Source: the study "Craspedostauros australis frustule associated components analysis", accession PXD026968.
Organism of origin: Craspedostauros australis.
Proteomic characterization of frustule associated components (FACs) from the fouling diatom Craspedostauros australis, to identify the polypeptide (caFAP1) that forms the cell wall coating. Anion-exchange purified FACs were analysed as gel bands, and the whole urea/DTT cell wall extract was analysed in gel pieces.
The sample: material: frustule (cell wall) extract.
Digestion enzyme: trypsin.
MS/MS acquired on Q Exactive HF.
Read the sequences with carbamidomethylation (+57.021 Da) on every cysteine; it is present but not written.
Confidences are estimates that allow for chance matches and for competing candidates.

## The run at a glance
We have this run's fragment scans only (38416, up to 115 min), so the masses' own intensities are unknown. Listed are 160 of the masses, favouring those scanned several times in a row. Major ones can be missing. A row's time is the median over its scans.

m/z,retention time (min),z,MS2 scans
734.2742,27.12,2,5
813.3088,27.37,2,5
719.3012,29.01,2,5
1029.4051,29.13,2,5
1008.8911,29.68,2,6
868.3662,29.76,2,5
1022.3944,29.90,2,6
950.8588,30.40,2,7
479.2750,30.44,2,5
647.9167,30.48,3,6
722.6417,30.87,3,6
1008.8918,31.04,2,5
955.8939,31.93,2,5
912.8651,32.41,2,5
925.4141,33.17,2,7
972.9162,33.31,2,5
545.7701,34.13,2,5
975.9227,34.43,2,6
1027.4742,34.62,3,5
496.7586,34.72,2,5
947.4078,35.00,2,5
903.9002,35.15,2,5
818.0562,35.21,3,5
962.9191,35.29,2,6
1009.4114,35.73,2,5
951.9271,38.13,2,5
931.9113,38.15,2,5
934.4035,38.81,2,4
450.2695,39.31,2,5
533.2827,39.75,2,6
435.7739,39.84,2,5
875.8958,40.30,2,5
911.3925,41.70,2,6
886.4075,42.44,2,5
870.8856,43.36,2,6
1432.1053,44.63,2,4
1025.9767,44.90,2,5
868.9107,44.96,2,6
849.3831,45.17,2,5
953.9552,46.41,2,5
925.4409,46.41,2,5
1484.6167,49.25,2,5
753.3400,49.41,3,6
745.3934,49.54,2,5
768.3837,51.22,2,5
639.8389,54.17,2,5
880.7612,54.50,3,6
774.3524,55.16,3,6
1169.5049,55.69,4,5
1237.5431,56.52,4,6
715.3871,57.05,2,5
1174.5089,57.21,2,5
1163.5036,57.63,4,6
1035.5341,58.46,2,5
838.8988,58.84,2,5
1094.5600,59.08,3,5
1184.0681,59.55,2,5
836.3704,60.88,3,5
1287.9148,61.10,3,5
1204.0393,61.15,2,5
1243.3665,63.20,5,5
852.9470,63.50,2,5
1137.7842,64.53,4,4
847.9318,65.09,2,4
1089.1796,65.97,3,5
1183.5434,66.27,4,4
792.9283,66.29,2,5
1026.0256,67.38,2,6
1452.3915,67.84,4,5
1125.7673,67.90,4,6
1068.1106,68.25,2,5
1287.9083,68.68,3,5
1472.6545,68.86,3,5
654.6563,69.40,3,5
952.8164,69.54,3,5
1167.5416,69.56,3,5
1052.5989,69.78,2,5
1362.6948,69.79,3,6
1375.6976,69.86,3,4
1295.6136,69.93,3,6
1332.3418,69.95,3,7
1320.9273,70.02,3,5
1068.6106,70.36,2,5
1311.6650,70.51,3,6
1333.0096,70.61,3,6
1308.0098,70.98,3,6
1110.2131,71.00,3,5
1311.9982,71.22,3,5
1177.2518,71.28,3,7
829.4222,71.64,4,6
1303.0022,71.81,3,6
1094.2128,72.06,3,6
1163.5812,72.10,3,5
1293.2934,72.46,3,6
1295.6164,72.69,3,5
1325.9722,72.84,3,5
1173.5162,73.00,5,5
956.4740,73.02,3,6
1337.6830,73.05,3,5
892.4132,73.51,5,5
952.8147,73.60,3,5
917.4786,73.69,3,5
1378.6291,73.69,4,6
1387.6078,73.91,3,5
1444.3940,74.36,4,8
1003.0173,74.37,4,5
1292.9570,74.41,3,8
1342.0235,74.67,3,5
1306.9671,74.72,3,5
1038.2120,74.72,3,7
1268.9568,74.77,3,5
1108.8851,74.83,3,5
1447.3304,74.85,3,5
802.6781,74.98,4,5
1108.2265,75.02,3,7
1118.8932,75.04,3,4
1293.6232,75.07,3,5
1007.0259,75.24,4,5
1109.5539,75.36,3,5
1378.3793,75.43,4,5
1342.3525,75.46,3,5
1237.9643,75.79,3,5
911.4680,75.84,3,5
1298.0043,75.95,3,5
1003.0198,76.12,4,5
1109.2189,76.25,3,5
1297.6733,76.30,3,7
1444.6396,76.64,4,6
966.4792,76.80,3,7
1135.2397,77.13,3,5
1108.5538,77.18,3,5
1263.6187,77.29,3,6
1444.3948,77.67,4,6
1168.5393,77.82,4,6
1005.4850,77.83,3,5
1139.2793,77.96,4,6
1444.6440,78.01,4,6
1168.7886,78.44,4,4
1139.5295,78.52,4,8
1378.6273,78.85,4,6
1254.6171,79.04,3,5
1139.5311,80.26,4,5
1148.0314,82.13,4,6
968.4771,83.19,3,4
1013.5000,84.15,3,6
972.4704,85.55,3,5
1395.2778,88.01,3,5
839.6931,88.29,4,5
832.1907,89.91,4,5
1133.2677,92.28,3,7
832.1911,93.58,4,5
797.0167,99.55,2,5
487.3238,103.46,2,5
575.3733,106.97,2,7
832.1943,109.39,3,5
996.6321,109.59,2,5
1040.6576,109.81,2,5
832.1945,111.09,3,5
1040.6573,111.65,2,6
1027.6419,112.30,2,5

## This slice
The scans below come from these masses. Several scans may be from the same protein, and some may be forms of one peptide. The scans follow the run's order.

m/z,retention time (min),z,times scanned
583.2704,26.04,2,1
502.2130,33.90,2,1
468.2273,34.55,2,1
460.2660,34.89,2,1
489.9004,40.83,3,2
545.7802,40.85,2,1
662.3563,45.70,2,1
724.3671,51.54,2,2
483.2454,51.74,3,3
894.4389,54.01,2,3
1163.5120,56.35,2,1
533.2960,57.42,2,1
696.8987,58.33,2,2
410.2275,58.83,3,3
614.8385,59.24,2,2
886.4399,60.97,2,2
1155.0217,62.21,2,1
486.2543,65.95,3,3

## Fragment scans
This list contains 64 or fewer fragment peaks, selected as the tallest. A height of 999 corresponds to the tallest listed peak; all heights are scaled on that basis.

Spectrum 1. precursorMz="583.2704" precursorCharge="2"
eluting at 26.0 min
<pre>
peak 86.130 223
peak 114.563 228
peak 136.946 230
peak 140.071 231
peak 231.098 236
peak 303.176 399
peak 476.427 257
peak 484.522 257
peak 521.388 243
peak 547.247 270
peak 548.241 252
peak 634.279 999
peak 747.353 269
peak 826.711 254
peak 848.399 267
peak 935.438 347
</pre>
Plausible peptides:
* ETSTISEDQR - 99%
From: AAA+ ATPase domain-containing protein (CAUS1442_LOCUS12461, A0A7R9ZQD9)
Assignments: 303.176 y2, 547.247 y4, 634.279 y5, 747.353 y6, 848.399 y7, 935.438 y8, 231.098 b2

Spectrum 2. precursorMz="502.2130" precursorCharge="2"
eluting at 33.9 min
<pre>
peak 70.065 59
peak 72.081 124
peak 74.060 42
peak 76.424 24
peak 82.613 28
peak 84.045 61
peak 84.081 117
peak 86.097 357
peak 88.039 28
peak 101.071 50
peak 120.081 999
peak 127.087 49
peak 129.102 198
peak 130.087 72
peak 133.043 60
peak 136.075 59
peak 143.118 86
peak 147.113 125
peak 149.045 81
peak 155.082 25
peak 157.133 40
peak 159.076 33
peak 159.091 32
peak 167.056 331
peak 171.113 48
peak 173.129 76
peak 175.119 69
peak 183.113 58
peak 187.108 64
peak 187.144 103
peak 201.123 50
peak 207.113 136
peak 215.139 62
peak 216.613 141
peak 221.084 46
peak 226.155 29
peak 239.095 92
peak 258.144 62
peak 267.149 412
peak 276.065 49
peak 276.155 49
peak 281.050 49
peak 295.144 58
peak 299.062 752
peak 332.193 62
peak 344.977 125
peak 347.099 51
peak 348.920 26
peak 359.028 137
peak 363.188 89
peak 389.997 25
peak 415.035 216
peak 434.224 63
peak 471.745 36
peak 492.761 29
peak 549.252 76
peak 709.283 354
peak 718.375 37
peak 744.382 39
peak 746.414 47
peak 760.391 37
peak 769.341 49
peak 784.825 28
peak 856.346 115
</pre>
Plausible peptides:
* FFCDASEK - 99%
From: Uncharacterized protein (CAUS1442_LOCUS6084, A0A7R9WU60)
Assignments: 147.113 y1, 276.155 y2, 363.188 y3, 434.224 y4, 549.252 y5, 709.283 y6, 856.346 y7, 295.144 b2, 129.102 y1-H2O, 130.087 y1-NH3, 258.144 y2-H2O, 267.149 a2, 84.045 Imm-E-H2O, 84.081 Imm-K-NH3, 88.039 Imm-D, 120.081 Imm-F, 133.043 Imm-C(cam)

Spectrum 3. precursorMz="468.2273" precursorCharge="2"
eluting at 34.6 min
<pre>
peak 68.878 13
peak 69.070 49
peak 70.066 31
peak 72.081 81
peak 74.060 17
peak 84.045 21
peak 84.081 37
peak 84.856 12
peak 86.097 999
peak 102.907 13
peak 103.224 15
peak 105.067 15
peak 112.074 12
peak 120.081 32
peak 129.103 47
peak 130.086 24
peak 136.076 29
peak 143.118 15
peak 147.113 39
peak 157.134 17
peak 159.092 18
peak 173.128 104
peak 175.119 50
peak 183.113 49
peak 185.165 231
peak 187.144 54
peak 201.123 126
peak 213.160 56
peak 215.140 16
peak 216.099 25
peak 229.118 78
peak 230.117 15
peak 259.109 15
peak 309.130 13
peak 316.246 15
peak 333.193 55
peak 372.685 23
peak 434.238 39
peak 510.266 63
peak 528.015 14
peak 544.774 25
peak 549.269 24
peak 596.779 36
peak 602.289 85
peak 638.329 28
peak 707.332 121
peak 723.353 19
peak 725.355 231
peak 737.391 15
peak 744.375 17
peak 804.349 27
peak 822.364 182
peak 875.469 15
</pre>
Plausible peptides:
* IDGTDTWK - 99%
From: Acetohydroxy-acid reductoisomerase (CAUS1442_LOCUS5888, A0A7R9WS80)
Assignments: 147.113 y1, 333.193 y2, 434.238 y3, 549.269 y4, 707.332 y6, 822.364 y7, 229.118 b2, 129.103 y1-H2O, 130.086 y1-NH3, 804.349 y7-H2O, 201.123 a2, 74.060 Imm-T, 84.081 Imm-K-NH3, 86.097 Imm-L/I, 159.092 Imm-W

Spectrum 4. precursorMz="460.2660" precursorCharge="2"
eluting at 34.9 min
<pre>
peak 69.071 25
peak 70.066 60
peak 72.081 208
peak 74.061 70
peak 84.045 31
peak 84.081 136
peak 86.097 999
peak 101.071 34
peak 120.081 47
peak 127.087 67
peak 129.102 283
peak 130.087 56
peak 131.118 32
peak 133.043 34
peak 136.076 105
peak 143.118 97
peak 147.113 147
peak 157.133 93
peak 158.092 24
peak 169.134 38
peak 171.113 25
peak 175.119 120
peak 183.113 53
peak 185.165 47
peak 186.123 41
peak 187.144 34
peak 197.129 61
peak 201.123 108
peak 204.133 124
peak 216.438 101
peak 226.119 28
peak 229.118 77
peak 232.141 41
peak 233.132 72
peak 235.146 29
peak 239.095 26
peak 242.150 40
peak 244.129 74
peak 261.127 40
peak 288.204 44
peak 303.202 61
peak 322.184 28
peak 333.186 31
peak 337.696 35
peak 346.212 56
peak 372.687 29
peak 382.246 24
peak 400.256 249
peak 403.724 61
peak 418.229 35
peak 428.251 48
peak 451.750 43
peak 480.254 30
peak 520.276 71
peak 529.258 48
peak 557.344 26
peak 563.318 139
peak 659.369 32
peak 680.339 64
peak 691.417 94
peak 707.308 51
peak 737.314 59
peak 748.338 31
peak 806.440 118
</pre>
Plausible peptides:
* IDKYPVGK - 99%
From: Acetohydroxy-acid reductoisomerase (CAUS1442_LOCUS5888, A0A7R9WS80)
Assignments: 147.113 y1, 204.133 y2, 303.202 y3, 400.256 y4, 563.318 y5, 691.417 y6, 346.212 y6^2, 806.440 y7, 403.724 y7^2, 229.118 b2, 520.276 b4, 129.102 y1-H2O, 130.087 y1-NH3, 186.123 y2-H2O, 382.246 y4-H2O, 337.696 y6-NH3^2, 201.123 a2, 451.750 precursor-NH3^2, 169.134 int PV-CO, 197.129 int PV, 244.129 int DK, 70.066 Imm-P, 72.081 Imm-V, 84.081 Imm-K-NH3, 86.097 Imm-L/I, 136.076 Imm-Y

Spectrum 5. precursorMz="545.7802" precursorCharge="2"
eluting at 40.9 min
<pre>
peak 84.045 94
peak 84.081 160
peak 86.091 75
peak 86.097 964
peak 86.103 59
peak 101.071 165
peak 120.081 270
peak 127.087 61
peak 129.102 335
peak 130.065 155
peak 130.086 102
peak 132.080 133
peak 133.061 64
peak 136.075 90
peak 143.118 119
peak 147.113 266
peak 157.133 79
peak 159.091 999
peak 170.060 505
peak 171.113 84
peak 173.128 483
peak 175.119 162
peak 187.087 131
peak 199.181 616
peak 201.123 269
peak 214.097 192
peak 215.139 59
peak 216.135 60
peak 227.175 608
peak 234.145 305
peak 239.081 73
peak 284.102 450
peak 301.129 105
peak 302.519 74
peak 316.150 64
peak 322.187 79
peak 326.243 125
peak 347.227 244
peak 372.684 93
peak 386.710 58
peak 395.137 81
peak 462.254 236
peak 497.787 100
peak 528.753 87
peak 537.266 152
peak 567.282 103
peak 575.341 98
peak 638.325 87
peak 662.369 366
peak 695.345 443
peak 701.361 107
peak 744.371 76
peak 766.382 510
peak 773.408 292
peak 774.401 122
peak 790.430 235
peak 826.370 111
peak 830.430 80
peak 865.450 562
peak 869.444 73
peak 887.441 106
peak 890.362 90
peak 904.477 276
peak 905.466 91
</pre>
Plausible peptides:
* WNQSIDLSK - 99%
From: Uncharacterized protein (CAUS1442_LOCUS6084, A0A7R9WU60)
Assignments: 147.113 y1, 234.145 y2, 347.227 y3, 462.254 y4, 575.341 y5, 662.369 y6, 790.430 y7, 904.477 y8, 301.129 b2, 129.102 y1-H2O, 130.086 y1-NH3, 216.135 y2-H2O, 773.408 y7-NH3, 386.710 y7-H2O^2, 887.441 y8-NH3, 284.102 b2-NH3, 537.266 precursor-NH3^2, 316.150 int SID, 84.045 Imm-Q-NH3, 84.081 Imm-K-NH3, 86.097 Imm-L/I, 101.071 Imm-Q, 159.091 Imm-W

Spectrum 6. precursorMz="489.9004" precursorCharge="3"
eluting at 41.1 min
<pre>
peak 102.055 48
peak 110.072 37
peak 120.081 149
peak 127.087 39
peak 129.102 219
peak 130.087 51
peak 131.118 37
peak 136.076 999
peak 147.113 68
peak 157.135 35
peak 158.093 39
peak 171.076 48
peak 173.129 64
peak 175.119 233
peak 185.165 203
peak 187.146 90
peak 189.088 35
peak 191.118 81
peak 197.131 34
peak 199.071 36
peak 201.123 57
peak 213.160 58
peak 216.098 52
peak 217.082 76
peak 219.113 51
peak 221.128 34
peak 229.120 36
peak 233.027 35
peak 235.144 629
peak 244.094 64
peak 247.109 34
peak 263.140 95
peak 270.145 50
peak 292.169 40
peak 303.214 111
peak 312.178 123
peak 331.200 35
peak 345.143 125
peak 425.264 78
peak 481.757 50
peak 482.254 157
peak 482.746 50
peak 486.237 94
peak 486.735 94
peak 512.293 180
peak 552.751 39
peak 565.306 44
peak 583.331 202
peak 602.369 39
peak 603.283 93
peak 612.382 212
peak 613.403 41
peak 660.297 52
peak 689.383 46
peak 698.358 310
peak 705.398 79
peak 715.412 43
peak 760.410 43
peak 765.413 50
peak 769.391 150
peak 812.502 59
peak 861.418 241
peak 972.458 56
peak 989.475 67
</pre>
Plausible peptides:
* YVTDQYDASLHR - 99%
From: GH26 domain-containing protein (CAUS1442_LOCUS13788, A0A6T6HVZ4)
Assignments: 175.119 y1, 312.178 y2, 425.264 y3, 512.293 y4, 583.331 y5, 292.169 y5^2, 698.358 y6, 861.418 y7, 989.475 y8, 552.751 y9^2, 603.283 y10^2, 263.140 b2, 158.093 y1-NH3, 972.458 y8-NH3, 486.237 y8-H2O^2, 486.735 y8-NH3^2, 235.144 a2, 173.129 int VT-CO, 189.088 int TD-CO, 199.071 int TD-H2O, 201.123 int VT, 216.098 int DQ-CO, 217.082 int TD, 244.094 int DQ, 345.143 int TDQ, 110.072 Imm-H, 136.076 Imm-Y

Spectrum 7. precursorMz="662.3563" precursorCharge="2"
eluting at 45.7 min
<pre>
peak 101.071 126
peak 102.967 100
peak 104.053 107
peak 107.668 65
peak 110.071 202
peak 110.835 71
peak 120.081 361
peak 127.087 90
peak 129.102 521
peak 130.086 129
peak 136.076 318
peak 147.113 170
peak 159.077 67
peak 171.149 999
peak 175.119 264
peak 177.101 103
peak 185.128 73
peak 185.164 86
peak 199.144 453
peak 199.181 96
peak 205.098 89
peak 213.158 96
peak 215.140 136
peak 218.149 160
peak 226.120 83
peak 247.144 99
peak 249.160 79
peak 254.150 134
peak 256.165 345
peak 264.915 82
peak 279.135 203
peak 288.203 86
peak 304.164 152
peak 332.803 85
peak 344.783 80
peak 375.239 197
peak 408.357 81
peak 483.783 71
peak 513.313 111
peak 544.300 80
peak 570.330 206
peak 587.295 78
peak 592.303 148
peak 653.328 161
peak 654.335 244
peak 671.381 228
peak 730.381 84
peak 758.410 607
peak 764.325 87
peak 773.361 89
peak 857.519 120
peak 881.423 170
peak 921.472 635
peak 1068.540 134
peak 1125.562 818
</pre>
Plausible peptides:
* VVGFYSTGPQIR - 99%
From: MPN domain-containing protein (CAUS1442_LOCUS5095, A0A6T6EYB0)
Assignments: 175.119 y1, 288.203 y2, 513.313 y4, 570.330 y5, 671.381 y6, 758.410 y7, 921.472 y8, 1068.540 y9, 1125.562 y10, 199.144 b2, 256.165 b3, 653.328 b6, 171.149 a2, 159.077 int TG, 177.101 int GF-CO, 205.098 int GF, 226.120 int PQ, 304.164 int VGF, 101.071 Imm-Q, 120.081 Imm-F, 136.076 Imm-Y

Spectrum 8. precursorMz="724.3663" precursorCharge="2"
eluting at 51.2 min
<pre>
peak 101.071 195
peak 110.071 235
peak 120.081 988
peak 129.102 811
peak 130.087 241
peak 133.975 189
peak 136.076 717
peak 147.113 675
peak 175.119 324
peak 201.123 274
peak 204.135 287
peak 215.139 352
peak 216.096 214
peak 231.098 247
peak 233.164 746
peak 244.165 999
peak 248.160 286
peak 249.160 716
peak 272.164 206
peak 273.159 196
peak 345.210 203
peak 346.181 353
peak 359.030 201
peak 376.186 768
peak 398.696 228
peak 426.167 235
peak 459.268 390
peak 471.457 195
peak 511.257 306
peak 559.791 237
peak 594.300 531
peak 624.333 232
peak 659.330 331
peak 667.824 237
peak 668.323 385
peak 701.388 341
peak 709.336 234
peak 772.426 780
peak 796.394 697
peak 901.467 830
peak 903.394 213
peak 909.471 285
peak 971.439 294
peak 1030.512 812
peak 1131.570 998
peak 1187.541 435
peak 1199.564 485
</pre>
Plausible peptides:
* LFDYLHDAQTPK - 99%
From: GH26 domain-containing protein (CAUS1442_LOCUS13788, A0A6T6HVZ4)
Assignments: 147.113 y1, 244.165 y2, 345.210 y3, 659.330 y6, 796.394 y7, 398.696 y7^2, 909.471 y8, 594.300 y10^2, 667.824 y11^2, 376.186 b3, 129.102 y1-H2O, 130.087 y1-NH3, 1187.541 b10-NH3, 233.164 a2, 426.167 int FDY, 101.071 Imm-Q, 110.071 Imm-H, 120.081 Imm-F, 136.076 Imm-Y, 668.323 y11^2 M+1

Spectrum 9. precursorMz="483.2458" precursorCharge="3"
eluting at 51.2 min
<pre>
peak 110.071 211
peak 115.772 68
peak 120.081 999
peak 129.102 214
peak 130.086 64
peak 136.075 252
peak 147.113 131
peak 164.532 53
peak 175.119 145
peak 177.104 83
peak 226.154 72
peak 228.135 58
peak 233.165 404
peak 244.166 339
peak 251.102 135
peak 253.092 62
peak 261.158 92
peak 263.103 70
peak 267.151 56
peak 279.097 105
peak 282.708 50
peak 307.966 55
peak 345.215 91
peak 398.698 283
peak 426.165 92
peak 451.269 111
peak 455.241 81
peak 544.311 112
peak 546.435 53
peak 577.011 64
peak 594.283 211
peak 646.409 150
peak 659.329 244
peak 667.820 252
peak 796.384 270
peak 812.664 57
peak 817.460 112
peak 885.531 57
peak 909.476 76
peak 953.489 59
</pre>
Same neutral mass as scan 8, in a different charge state and at about the same time. The peaks in common include scan 8's y1, y2, y3, y6, y7, y7^2, y8 and y11^2.
Plausible peptides:
* LFDYLHDAQTPK - 99%
From: GH26 domain-containing protein (CAUS1442_LOCUS13788, A0A6T6HVZ4)
Assignments: 147.113 y1, 244.166 y2, 345.215 y3, 544.311 y5, 659.329 y6, 796.384 y7, 398.698 y7^2, 909.476 y8, 455.241 y8^2, 594.283 y10^2, 667.820 y11^2, 261.158 b2, 129.102 y1-H2O, 130.086 y1-NH3, 226.154 y2-H2O, 228.135 y4-H2O^2, 233.165 a2, 251.102 int DY-CO, 253.092 int HD, 263.103 int FD, 279.097 int DY, 426.165 int FDY, 110.071 Imm-H, 120.081 Imm-F, 136.075 Imm-Y

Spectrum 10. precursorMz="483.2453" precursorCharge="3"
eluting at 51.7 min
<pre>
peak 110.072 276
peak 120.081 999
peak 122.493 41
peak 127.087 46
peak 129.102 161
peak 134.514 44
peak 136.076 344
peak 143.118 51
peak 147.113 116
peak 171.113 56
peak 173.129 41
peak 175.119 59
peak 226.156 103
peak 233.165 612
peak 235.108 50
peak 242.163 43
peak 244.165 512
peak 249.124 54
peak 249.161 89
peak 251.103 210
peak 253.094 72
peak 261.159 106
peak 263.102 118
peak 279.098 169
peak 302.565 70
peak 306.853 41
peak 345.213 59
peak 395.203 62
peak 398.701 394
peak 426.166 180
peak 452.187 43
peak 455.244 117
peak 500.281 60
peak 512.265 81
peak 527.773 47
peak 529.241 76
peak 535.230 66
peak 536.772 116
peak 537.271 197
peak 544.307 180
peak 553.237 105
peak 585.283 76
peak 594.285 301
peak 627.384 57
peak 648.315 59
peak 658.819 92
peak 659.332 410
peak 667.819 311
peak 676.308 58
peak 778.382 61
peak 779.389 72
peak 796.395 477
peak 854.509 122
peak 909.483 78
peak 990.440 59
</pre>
Same precursor as scan 9. Recurring here: that scan's y5, y6, y7, y7^2, y8, y8^2, y10^2 and y11^2.
Plausible peptides:
* LFDYLHDAQTPK - 99%
From: GH26 domain-containing protein (CAUS1442_LOCUS13788, A0A6T6HVZ4)
Assignments: 147.113 y1, 244.165 y2, 345.213 y3, 544.307 y5, 659.332 y6, 796.395 y7, 398.701 y7^2, 909.483 y8, 455.244 y8^2, 536.772 y9^2, 594.285 y10^2, 667.819 y11^2, 261.159 b2, 395.203 b6^2, 129.102 y1-H2O, 226.156 y2-H2O, 778.382 y7-H2O, 527.773 y9-H2O^2, 585.283 y10-H2O^2, 658.819 y11-H2O^2, 233.165 a2, 235.108 int FD-CO, 251.103 int DY-CO, 253.094 int HD, 263.102 int FD, 279.098 int DY, 426.166 int FDY, 452.187 int HDAQ, 529.241 int DYLH, 110.072 Imm-H, 120.081 Imm-F, 136.076 Imm-Y

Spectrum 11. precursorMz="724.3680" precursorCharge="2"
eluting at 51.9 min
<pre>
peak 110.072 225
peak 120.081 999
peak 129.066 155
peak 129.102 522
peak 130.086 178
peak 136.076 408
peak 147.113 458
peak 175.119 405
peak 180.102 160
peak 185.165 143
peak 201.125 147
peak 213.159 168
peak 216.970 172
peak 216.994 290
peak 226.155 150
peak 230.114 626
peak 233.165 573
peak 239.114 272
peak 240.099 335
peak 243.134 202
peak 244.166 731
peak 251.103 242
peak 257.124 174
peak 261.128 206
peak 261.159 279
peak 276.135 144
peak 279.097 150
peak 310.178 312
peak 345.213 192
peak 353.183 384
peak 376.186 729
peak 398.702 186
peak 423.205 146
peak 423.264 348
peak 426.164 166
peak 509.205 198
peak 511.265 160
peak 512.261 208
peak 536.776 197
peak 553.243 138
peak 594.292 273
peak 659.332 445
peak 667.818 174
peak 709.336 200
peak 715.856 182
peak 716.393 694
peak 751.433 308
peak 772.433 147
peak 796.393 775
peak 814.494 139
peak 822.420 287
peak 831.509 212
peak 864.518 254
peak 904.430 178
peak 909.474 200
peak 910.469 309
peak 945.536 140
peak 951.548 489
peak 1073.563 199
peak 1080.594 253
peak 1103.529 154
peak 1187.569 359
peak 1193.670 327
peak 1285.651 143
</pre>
The same precursor as scan 8. Recurring here: that scan's y2, y3, y6, y7, y7^2, y8, y10^2 and y11^2.
Plausible peptides:
* LFDYLHDAQTPK - 99%
From: GH26 domain-containing protein (CAUS1442_LOCUS13788, A0A6T6HVZ4)
Assignments: 147.113 y1, 244.166 y2, 345.213 y3, 659.332 y6, 796.393 y7, 398.702 y7^2, 909.474 y8, 536.776 y9^2, 1187.569 y10, 594.292 y10^2, 667.818 y11^2, 261.159 b2, 376.186 b3, 904.430 b7, 1103.529 b9, 129.102 y1-H2O, 130.086 y1-NH3, 226.155 y2-H2O, 233.165 a2, 715.856 precursor-NH3^2, 230.114 int QT, 251.103 int DY-CO, 279.097 int DY, 426.164 int FDY, 110.072 Imm-H, 120.081 Imm-F, 136.076 Imm-Y

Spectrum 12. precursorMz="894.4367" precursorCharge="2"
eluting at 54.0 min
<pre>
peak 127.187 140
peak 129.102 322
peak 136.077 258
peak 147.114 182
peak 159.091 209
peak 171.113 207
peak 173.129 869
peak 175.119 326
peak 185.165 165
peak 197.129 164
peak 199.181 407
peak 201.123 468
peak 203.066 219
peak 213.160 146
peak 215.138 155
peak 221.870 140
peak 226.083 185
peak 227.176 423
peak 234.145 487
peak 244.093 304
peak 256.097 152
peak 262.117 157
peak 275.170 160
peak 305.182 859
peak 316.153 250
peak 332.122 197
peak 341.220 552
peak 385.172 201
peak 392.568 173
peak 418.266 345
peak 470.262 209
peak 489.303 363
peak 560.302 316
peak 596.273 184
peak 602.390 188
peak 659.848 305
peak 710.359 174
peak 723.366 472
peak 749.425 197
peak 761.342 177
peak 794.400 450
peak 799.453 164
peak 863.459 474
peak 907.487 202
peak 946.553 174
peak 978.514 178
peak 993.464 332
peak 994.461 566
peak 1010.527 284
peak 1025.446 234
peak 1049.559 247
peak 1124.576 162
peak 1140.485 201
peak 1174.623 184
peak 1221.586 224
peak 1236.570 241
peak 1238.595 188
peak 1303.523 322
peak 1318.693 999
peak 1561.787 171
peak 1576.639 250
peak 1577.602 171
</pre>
Plausible peptides:
* SIDSFNNFNM[Oxidation]IALASK - 99%
From: Uncharacterized protein (CAUS1442_LOCUS6084, A0A7R9WU60)
Assignments: 147.114 y1, 234.145 y2, 305.182 y3, 418.266 y4, 489.303 y5, 602.390 y6, 749.425 y7, 863.459 y8, 1010.527 y9, 1124.576 y10, 201.123 b2, 316.153 b3, 129.102 y1-H2O, 1174.623 y11-CH4SO, 1221.586 y11-NH3, 385.172 b4-H2O, 173.129 a2

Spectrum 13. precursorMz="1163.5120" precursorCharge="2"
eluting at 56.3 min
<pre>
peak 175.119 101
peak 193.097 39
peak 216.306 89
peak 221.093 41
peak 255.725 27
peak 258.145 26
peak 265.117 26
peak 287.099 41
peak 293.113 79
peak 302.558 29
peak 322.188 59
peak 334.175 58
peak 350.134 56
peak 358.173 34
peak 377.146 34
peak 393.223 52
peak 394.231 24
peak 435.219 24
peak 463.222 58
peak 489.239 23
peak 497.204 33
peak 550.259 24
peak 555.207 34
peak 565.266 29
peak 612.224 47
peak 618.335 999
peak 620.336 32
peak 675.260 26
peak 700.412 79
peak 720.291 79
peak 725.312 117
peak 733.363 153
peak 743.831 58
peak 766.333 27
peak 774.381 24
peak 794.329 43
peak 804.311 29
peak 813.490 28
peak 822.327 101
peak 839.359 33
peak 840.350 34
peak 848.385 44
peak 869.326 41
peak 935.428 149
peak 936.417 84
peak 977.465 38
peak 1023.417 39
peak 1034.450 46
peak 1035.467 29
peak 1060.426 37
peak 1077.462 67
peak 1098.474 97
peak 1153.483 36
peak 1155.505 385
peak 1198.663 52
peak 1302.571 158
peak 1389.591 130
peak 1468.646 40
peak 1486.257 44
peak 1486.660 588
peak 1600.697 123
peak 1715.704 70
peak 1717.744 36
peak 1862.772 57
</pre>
Plausible peptides:
* IGYEFDNPSFGYSDDPQAFR with an M+1 precursor - 99%
From: GH26 domain-containing protein (CAUS1442_LOCUS13788, A0A6T6HVZ4)
Assignments: 175.119 y1, 322.188 y2, 393.223 y3, 618.335 y5, 733.363 y6, 848.385 y7, 935.428 y8, 1098.474 y9, 1155.505 y10, 1302.571 y11, 1389.591 y12, 1486.660 y13, 743.831 y13^2, 1600.697 y14, 1715.704 y15, 1862.772 y16, 334.175 b3, 463.222 b4, 725.312 b6, 839.359 b7, 936.417 b8, 1468.646 y13-H2O, 822.327 b7-NH3, 1153.483 b10-NH3, 193.097 int GY-CO, 221.093 int GY, 265.117 int YE-CO, 293.113 int YE, 350.134 int GYE, 377.146 int FDN, 497.204 int GYEF, 555.207 int YEFD

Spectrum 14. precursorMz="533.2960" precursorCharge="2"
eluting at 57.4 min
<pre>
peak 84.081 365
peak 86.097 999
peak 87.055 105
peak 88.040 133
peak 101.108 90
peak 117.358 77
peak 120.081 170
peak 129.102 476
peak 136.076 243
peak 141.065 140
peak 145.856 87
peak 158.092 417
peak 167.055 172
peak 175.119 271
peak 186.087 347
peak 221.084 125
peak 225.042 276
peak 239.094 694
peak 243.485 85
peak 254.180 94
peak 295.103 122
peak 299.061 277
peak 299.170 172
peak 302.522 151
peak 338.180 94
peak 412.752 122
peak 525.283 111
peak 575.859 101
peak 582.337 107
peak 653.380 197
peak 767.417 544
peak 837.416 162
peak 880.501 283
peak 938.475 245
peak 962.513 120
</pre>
Plausible peptides:
* NALNAFLFR - 99%
From: AAA+ ATPase domain-containing protein (CAUS1442_LOCUS12461, A0A7R9ZQD9)
Assignments: 175.119 y1, 582.337 y4, 653.380 y5, 767.417 y6, 880.501 y7, 186.087 b2, 299.170 b3, 87.055 a1, 158.092 a2, 86.097 Imm-L/I, 120.081 Imm-F

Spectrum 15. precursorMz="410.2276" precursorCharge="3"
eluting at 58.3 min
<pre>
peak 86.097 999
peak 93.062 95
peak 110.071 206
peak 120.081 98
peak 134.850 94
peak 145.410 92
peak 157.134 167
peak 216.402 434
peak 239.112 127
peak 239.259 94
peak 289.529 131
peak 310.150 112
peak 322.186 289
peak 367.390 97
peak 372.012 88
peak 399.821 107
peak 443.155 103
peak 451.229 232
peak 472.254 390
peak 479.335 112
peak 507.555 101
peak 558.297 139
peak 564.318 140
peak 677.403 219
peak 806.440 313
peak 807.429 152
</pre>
Plausible peptides:
* LATHELLEFR - 99%
From: Uncharacterized protein (CAUS1442_LOCUS6084, A0A7R9WU60)
Assignments: 322.186 y2, 451.229 y3, 564.318 y4, 677.403 y5, 806.440 y6, 472.254 y7^2, 558.297 y9^2, 157.134 a2, 239.112 int TH, 310.150 int ATH, 86.097 Imm-L/I, 110.071 Imm-H, 120.081 Imm-F

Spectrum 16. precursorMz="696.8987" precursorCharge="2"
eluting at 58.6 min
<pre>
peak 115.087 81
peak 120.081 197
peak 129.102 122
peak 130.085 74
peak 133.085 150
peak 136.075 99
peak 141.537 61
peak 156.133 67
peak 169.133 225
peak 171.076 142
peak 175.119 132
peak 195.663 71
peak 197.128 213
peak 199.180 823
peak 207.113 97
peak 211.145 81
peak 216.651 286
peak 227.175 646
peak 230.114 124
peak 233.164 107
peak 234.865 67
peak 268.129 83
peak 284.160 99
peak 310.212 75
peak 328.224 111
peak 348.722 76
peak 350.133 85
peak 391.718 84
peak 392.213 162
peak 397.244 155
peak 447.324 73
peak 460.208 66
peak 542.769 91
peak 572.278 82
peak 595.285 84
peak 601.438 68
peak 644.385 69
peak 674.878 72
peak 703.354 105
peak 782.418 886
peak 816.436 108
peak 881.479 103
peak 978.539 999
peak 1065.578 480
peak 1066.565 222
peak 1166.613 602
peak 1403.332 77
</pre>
Plausible peptides:
* LLTSPVPLFYSR - 99%
From: Bestrophin homolog (CAUS1442_LOCUS9373, A0A7R9ZPS3)
Assignments: 175.119 y1, 572.278 y4, 782.418 y6, 391.718 y6^2, 881.479 y7, 978.539 y8, 1065.578 y9, 1166.613 y10, 227.175 b2, 328.224 b3, 310.212 b3-H2O, 397.244 b4-H2O, 199.180 a2, 169.133 int PV-CO, 197.128 int PV, 211.145 int PL, 284.160 int SPV, 120.081 Imm-F, 136.075 Imm-Y

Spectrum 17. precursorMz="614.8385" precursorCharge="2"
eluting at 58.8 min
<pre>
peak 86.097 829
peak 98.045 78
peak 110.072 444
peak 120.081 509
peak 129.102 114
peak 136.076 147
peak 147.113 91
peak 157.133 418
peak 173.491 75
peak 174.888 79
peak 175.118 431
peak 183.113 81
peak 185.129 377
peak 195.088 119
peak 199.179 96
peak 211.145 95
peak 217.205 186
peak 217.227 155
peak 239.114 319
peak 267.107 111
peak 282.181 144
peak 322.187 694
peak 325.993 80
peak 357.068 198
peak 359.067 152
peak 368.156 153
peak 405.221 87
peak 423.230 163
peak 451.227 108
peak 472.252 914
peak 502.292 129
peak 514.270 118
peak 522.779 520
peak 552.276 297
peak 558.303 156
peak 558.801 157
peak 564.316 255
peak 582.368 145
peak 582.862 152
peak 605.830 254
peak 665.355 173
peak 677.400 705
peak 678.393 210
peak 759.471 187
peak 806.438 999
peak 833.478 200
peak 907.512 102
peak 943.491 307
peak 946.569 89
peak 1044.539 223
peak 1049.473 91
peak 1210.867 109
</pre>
Same neutral mass as scan 15, in a different charge state. Shared peaks include that scan's y2, y3, y4, y5, y6, y7^2 and y9^2.
Plausible peptides:
* LATHELLEFR - 99%
From: Uncharacterized protein (CAUS1442_LOCUS6084, A0A7R9WU60)
Assignments: 175.118 y1, 322.187 y2, 451.227 y3, 564.316 y4, 677.400 y5, 806.438 y6, 943.491 y7, 472.252 y7^2, 1044.539 y8, 522.779 y8^2, 558.303 y9^2, 185.129 b2, 423.230 b4, 552.276 b5, 665.355 b6, 514.270 y8-NH3^2, 405.221 b4-H2O, 157.133 a2, 605.830 precursor-H2O^2, 239.114 int TH, 267.107 int HE, 368.156 int THE, 86.097 Imm-L/I, 110.072 Imm-H, 120.081 Imm-F, 558.801 y9^2 M+1

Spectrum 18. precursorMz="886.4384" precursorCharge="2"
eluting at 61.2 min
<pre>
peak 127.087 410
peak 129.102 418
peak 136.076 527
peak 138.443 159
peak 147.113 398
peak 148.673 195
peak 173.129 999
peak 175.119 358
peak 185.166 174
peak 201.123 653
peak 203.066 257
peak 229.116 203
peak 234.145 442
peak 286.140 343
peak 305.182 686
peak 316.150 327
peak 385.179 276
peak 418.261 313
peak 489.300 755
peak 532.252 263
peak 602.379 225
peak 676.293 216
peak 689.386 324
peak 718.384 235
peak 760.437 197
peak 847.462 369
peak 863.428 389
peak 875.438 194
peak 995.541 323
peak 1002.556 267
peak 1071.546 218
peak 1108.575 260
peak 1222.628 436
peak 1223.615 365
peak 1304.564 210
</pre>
Relative to scan 12, the neutral mass is about 16.00 Da lighter. The peaks in common include that scan's b2, b3, y1, y2, y3, y4, y5 and y6. Shifted by that mass: that scan's y8 to 847.462, y10 to 1108.575.
Plausible peptides:
* SIDSFNNFNMIALASK - 99%
From: Uncharacterized protein (CAUS1442_LOCUS6084, A0A7R9WU60)
Assignments: 147.113 y1, 234.145 y2, 305.182 y3, 418.261 y4, 489.300 y5, 602.379 y6, 847.462 y8, 1108.575 y10, 1222.628 y11, 201.123 b2, 316.150 b3, 129.102 y1-H2O, 385.179 b4-H2O, 173.129 a2, 203.066 int DS, 229.116 int ID

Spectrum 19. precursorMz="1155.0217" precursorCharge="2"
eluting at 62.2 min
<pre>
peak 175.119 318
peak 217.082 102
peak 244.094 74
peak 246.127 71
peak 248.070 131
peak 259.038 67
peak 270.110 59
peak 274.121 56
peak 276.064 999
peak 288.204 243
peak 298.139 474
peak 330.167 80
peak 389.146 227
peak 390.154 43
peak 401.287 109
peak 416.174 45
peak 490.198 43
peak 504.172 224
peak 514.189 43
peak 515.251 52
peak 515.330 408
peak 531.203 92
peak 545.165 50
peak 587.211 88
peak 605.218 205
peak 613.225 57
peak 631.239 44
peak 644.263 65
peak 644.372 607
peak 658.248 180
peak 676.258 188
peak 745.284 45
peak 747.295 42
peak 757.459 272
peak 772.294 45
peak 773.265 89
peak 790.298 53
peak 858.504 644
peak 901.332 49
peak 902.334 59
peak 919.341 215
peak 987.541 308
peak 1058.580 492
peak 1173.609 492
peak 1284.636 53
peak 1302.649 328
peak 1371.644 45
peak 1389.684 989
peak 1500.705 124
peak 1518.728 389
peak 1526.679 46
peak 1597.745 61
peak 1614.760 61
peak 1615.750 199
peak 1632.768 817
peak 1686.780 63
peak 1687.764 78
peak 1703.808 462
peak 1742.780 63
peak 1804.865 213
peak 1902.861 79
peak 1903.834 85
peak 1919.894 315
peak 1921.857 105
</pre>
Plausible peptides:
* DCIDTANESEDAETIENLLR with an M+1 precursor - 99%
From: Uncharacterized protein (CAUS1442_LOCUS6084, A0A7R9WU60)
Assignments: 175.119 y1, 288.204 y2, 401.287 y3, 515.330 y4, 644.372 y5, 757.459 y6, 858.504 y7, 987.541 y8, 1058.580 y9, 1173.609 y10, 1302.649 y11, 1389.684 y12, 1518.728 y13, 1632.768 y14, 1703.808 y15, 1804.865 y16, 1919.894 y17, 276.064 b2, 389.146 b3, 504.172 b4, 605.218 b5, 676.258 b6, 790.298 b7, 919.341 b8, 1284.636 y11-H2O, 1500.705 y13-H2O, 1614.760 y14-H2O, 1615.750 y14-NH3, 1686.780 y15-NH3, 1902.861 y17-NH3, 587.211 b5-H2O, 658.248 b6-H2O, 772.294 b7-H2O, 901.332 b8-H2O, 248.070 a2, 217.082 int DT, 244.094 int NE, 246.127 int CI-CO, 274.121 int CI, 330.167 int IDT, 416.174 int TANE, 490.198 int CIDT, 902.334 b8-H2O M+1

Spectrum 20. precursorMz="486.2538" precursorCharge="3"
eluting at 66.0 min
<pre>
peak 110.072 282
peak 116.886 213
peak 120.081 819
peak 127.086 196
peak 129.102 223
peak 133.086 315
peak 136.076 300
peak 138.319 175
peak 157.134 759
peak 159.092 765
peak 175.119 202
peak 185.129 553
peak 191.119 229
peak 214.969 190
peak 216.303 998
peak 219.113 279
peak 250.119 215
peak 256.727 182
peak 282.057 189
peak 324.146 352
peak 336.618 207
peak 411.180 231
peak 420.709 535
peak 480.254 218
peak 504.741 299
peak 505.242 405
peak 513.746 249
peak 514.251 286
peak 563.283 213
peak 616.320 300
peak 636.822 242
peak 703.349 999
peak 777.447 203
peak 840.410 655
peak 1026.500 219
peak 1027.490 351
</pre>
Plausible peptides:
* IAFVWHSWSAPR - 99%
From: GH26 domain-containing protein (CAUS1442_LOCUS13788, A0A6T6HVZ4)
Assignments: 175.119 y1, 616.320 y5, 703.349 y6, 840.410 y7, 420.709 y7^2, 1026.500 y8, 513.746 y8^2, 563.283 y9^2, 636.822 y10^2, 185.129 b2, 504.741 y8-H2O^2, 505.242 y8-NH3^2, 157.134 a2, 480.254 precursor-H2O^3, 191.119 int AF-CO, 219.113 int AF, 324.146 int WH, 411.180 int WHS, 110.072 Imm-H, 120.081 Imm-F, 159.092 Imm-W, 514.251 y8^2 M+1

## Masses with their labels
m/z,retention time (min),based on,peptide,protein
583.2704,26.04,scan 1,ETSTISEDQR,AAA+ ATPase domain-containing protein (A0A7R9ZQD9)
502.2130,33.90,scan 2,FFCDASEK,Uncharacterized protein (A0A7R9WU60)
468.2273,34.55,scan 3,IDGTDTWK,Acetohydroxy-acid reductoisomerase (A0A7R9WS80)
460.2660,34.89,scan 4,IDKYPVGK,Acetohydroxy-acid reductoisomerase (A0A7R9WS80)
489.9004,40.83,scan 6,YVTDQYDASLHR,GH26 domain-containing protein (A0A6T6HVZ4)
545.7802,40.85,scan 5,WNQSIDLSK,Uncharacterized protein (A0A7R9WU60)
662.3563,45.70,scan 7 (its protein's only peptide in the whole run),VVGFYSTGPQIR,MPN domain-containing protein (A0A6T6EYB0) (rests on one peptide)
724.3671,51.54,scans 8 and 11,LFDYLHDAQTPK,GH26 domain-containing protein (A0A6T6HVZ4)
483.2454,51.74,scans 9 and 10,LFDYLHDAQTPK,GH26 domain-containing protein (A0A6T6HVZ4)
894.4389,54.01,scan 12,SIDSFNNFNM[Oxidation]IALASK,Uncharacterized protein (A0A7R9WU60)
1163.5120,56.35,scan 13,IGYEFDNPSFGYSDDPQAFR with an M+1 precursor,GH26 domain-containing protein (A0A6T6HVZ4)
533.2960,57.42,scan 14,NALNAFLFR,AAA+ ATPase domain-containing protein (A0A7R9ZQD9)
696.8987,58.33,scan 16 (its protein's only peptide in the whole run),LLTSPVPLFYSR,Bestrophin homolog (A0A7R9ZPS3) (rests on one peptide)
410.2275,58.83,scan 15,LATHELLEFR,Uncharacterized protein (A0A7R9WU60)
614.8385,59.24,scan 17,LATHELLEFR,Uncharacterized protein (A0A7R9WU60)
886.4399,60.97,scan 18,SIDSFNNFNMIALASK,Uncharacterized protein (A0A7R9WU60)
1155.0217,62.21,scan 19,DCIDTANESEDAETIENLLR with an M+1 precursor,Uncharacterized protein (A0A7R9WU60)
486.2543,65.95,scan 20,IAFVWHSWSAPR,GH26 domain-containing protein (A0A6T6HVZ4)

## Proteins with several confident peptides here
- Scans 1 and 14: 2 peptides of AAA+ ATPase domain-containing protein (CAUS1442_LOCUS12461, A0A7R9ZQD9). These scans cover residues 94-112 of its 261 residues.
- Scans 2, 5, 12, 15, 17, 18 and 19: 5 peptides of Uncharacterized protein (CAUS1442_LOCUS6084, A0A7R9WU60). These scans cover residues 104-129, 142-150 and 157-184 of its 278 residues.
- Scans 3 and 4: 2 peptides of Acetohydroxy-acid reductoisomerase (CAUS1442_LOCUS5888, A0A7R9WS80). These scans cover residues 22-37 of its 186 residues.
- Scans 6, 8, 9, 10, 11, 13 and 20: 4 peptides of GH26 domain-containing protein (CAUS1442_LOCUS13788, A0A6T6HVZ4). These scans cover residues 29-40, 176-187, 192-211 and 245-256 of its 509 residues.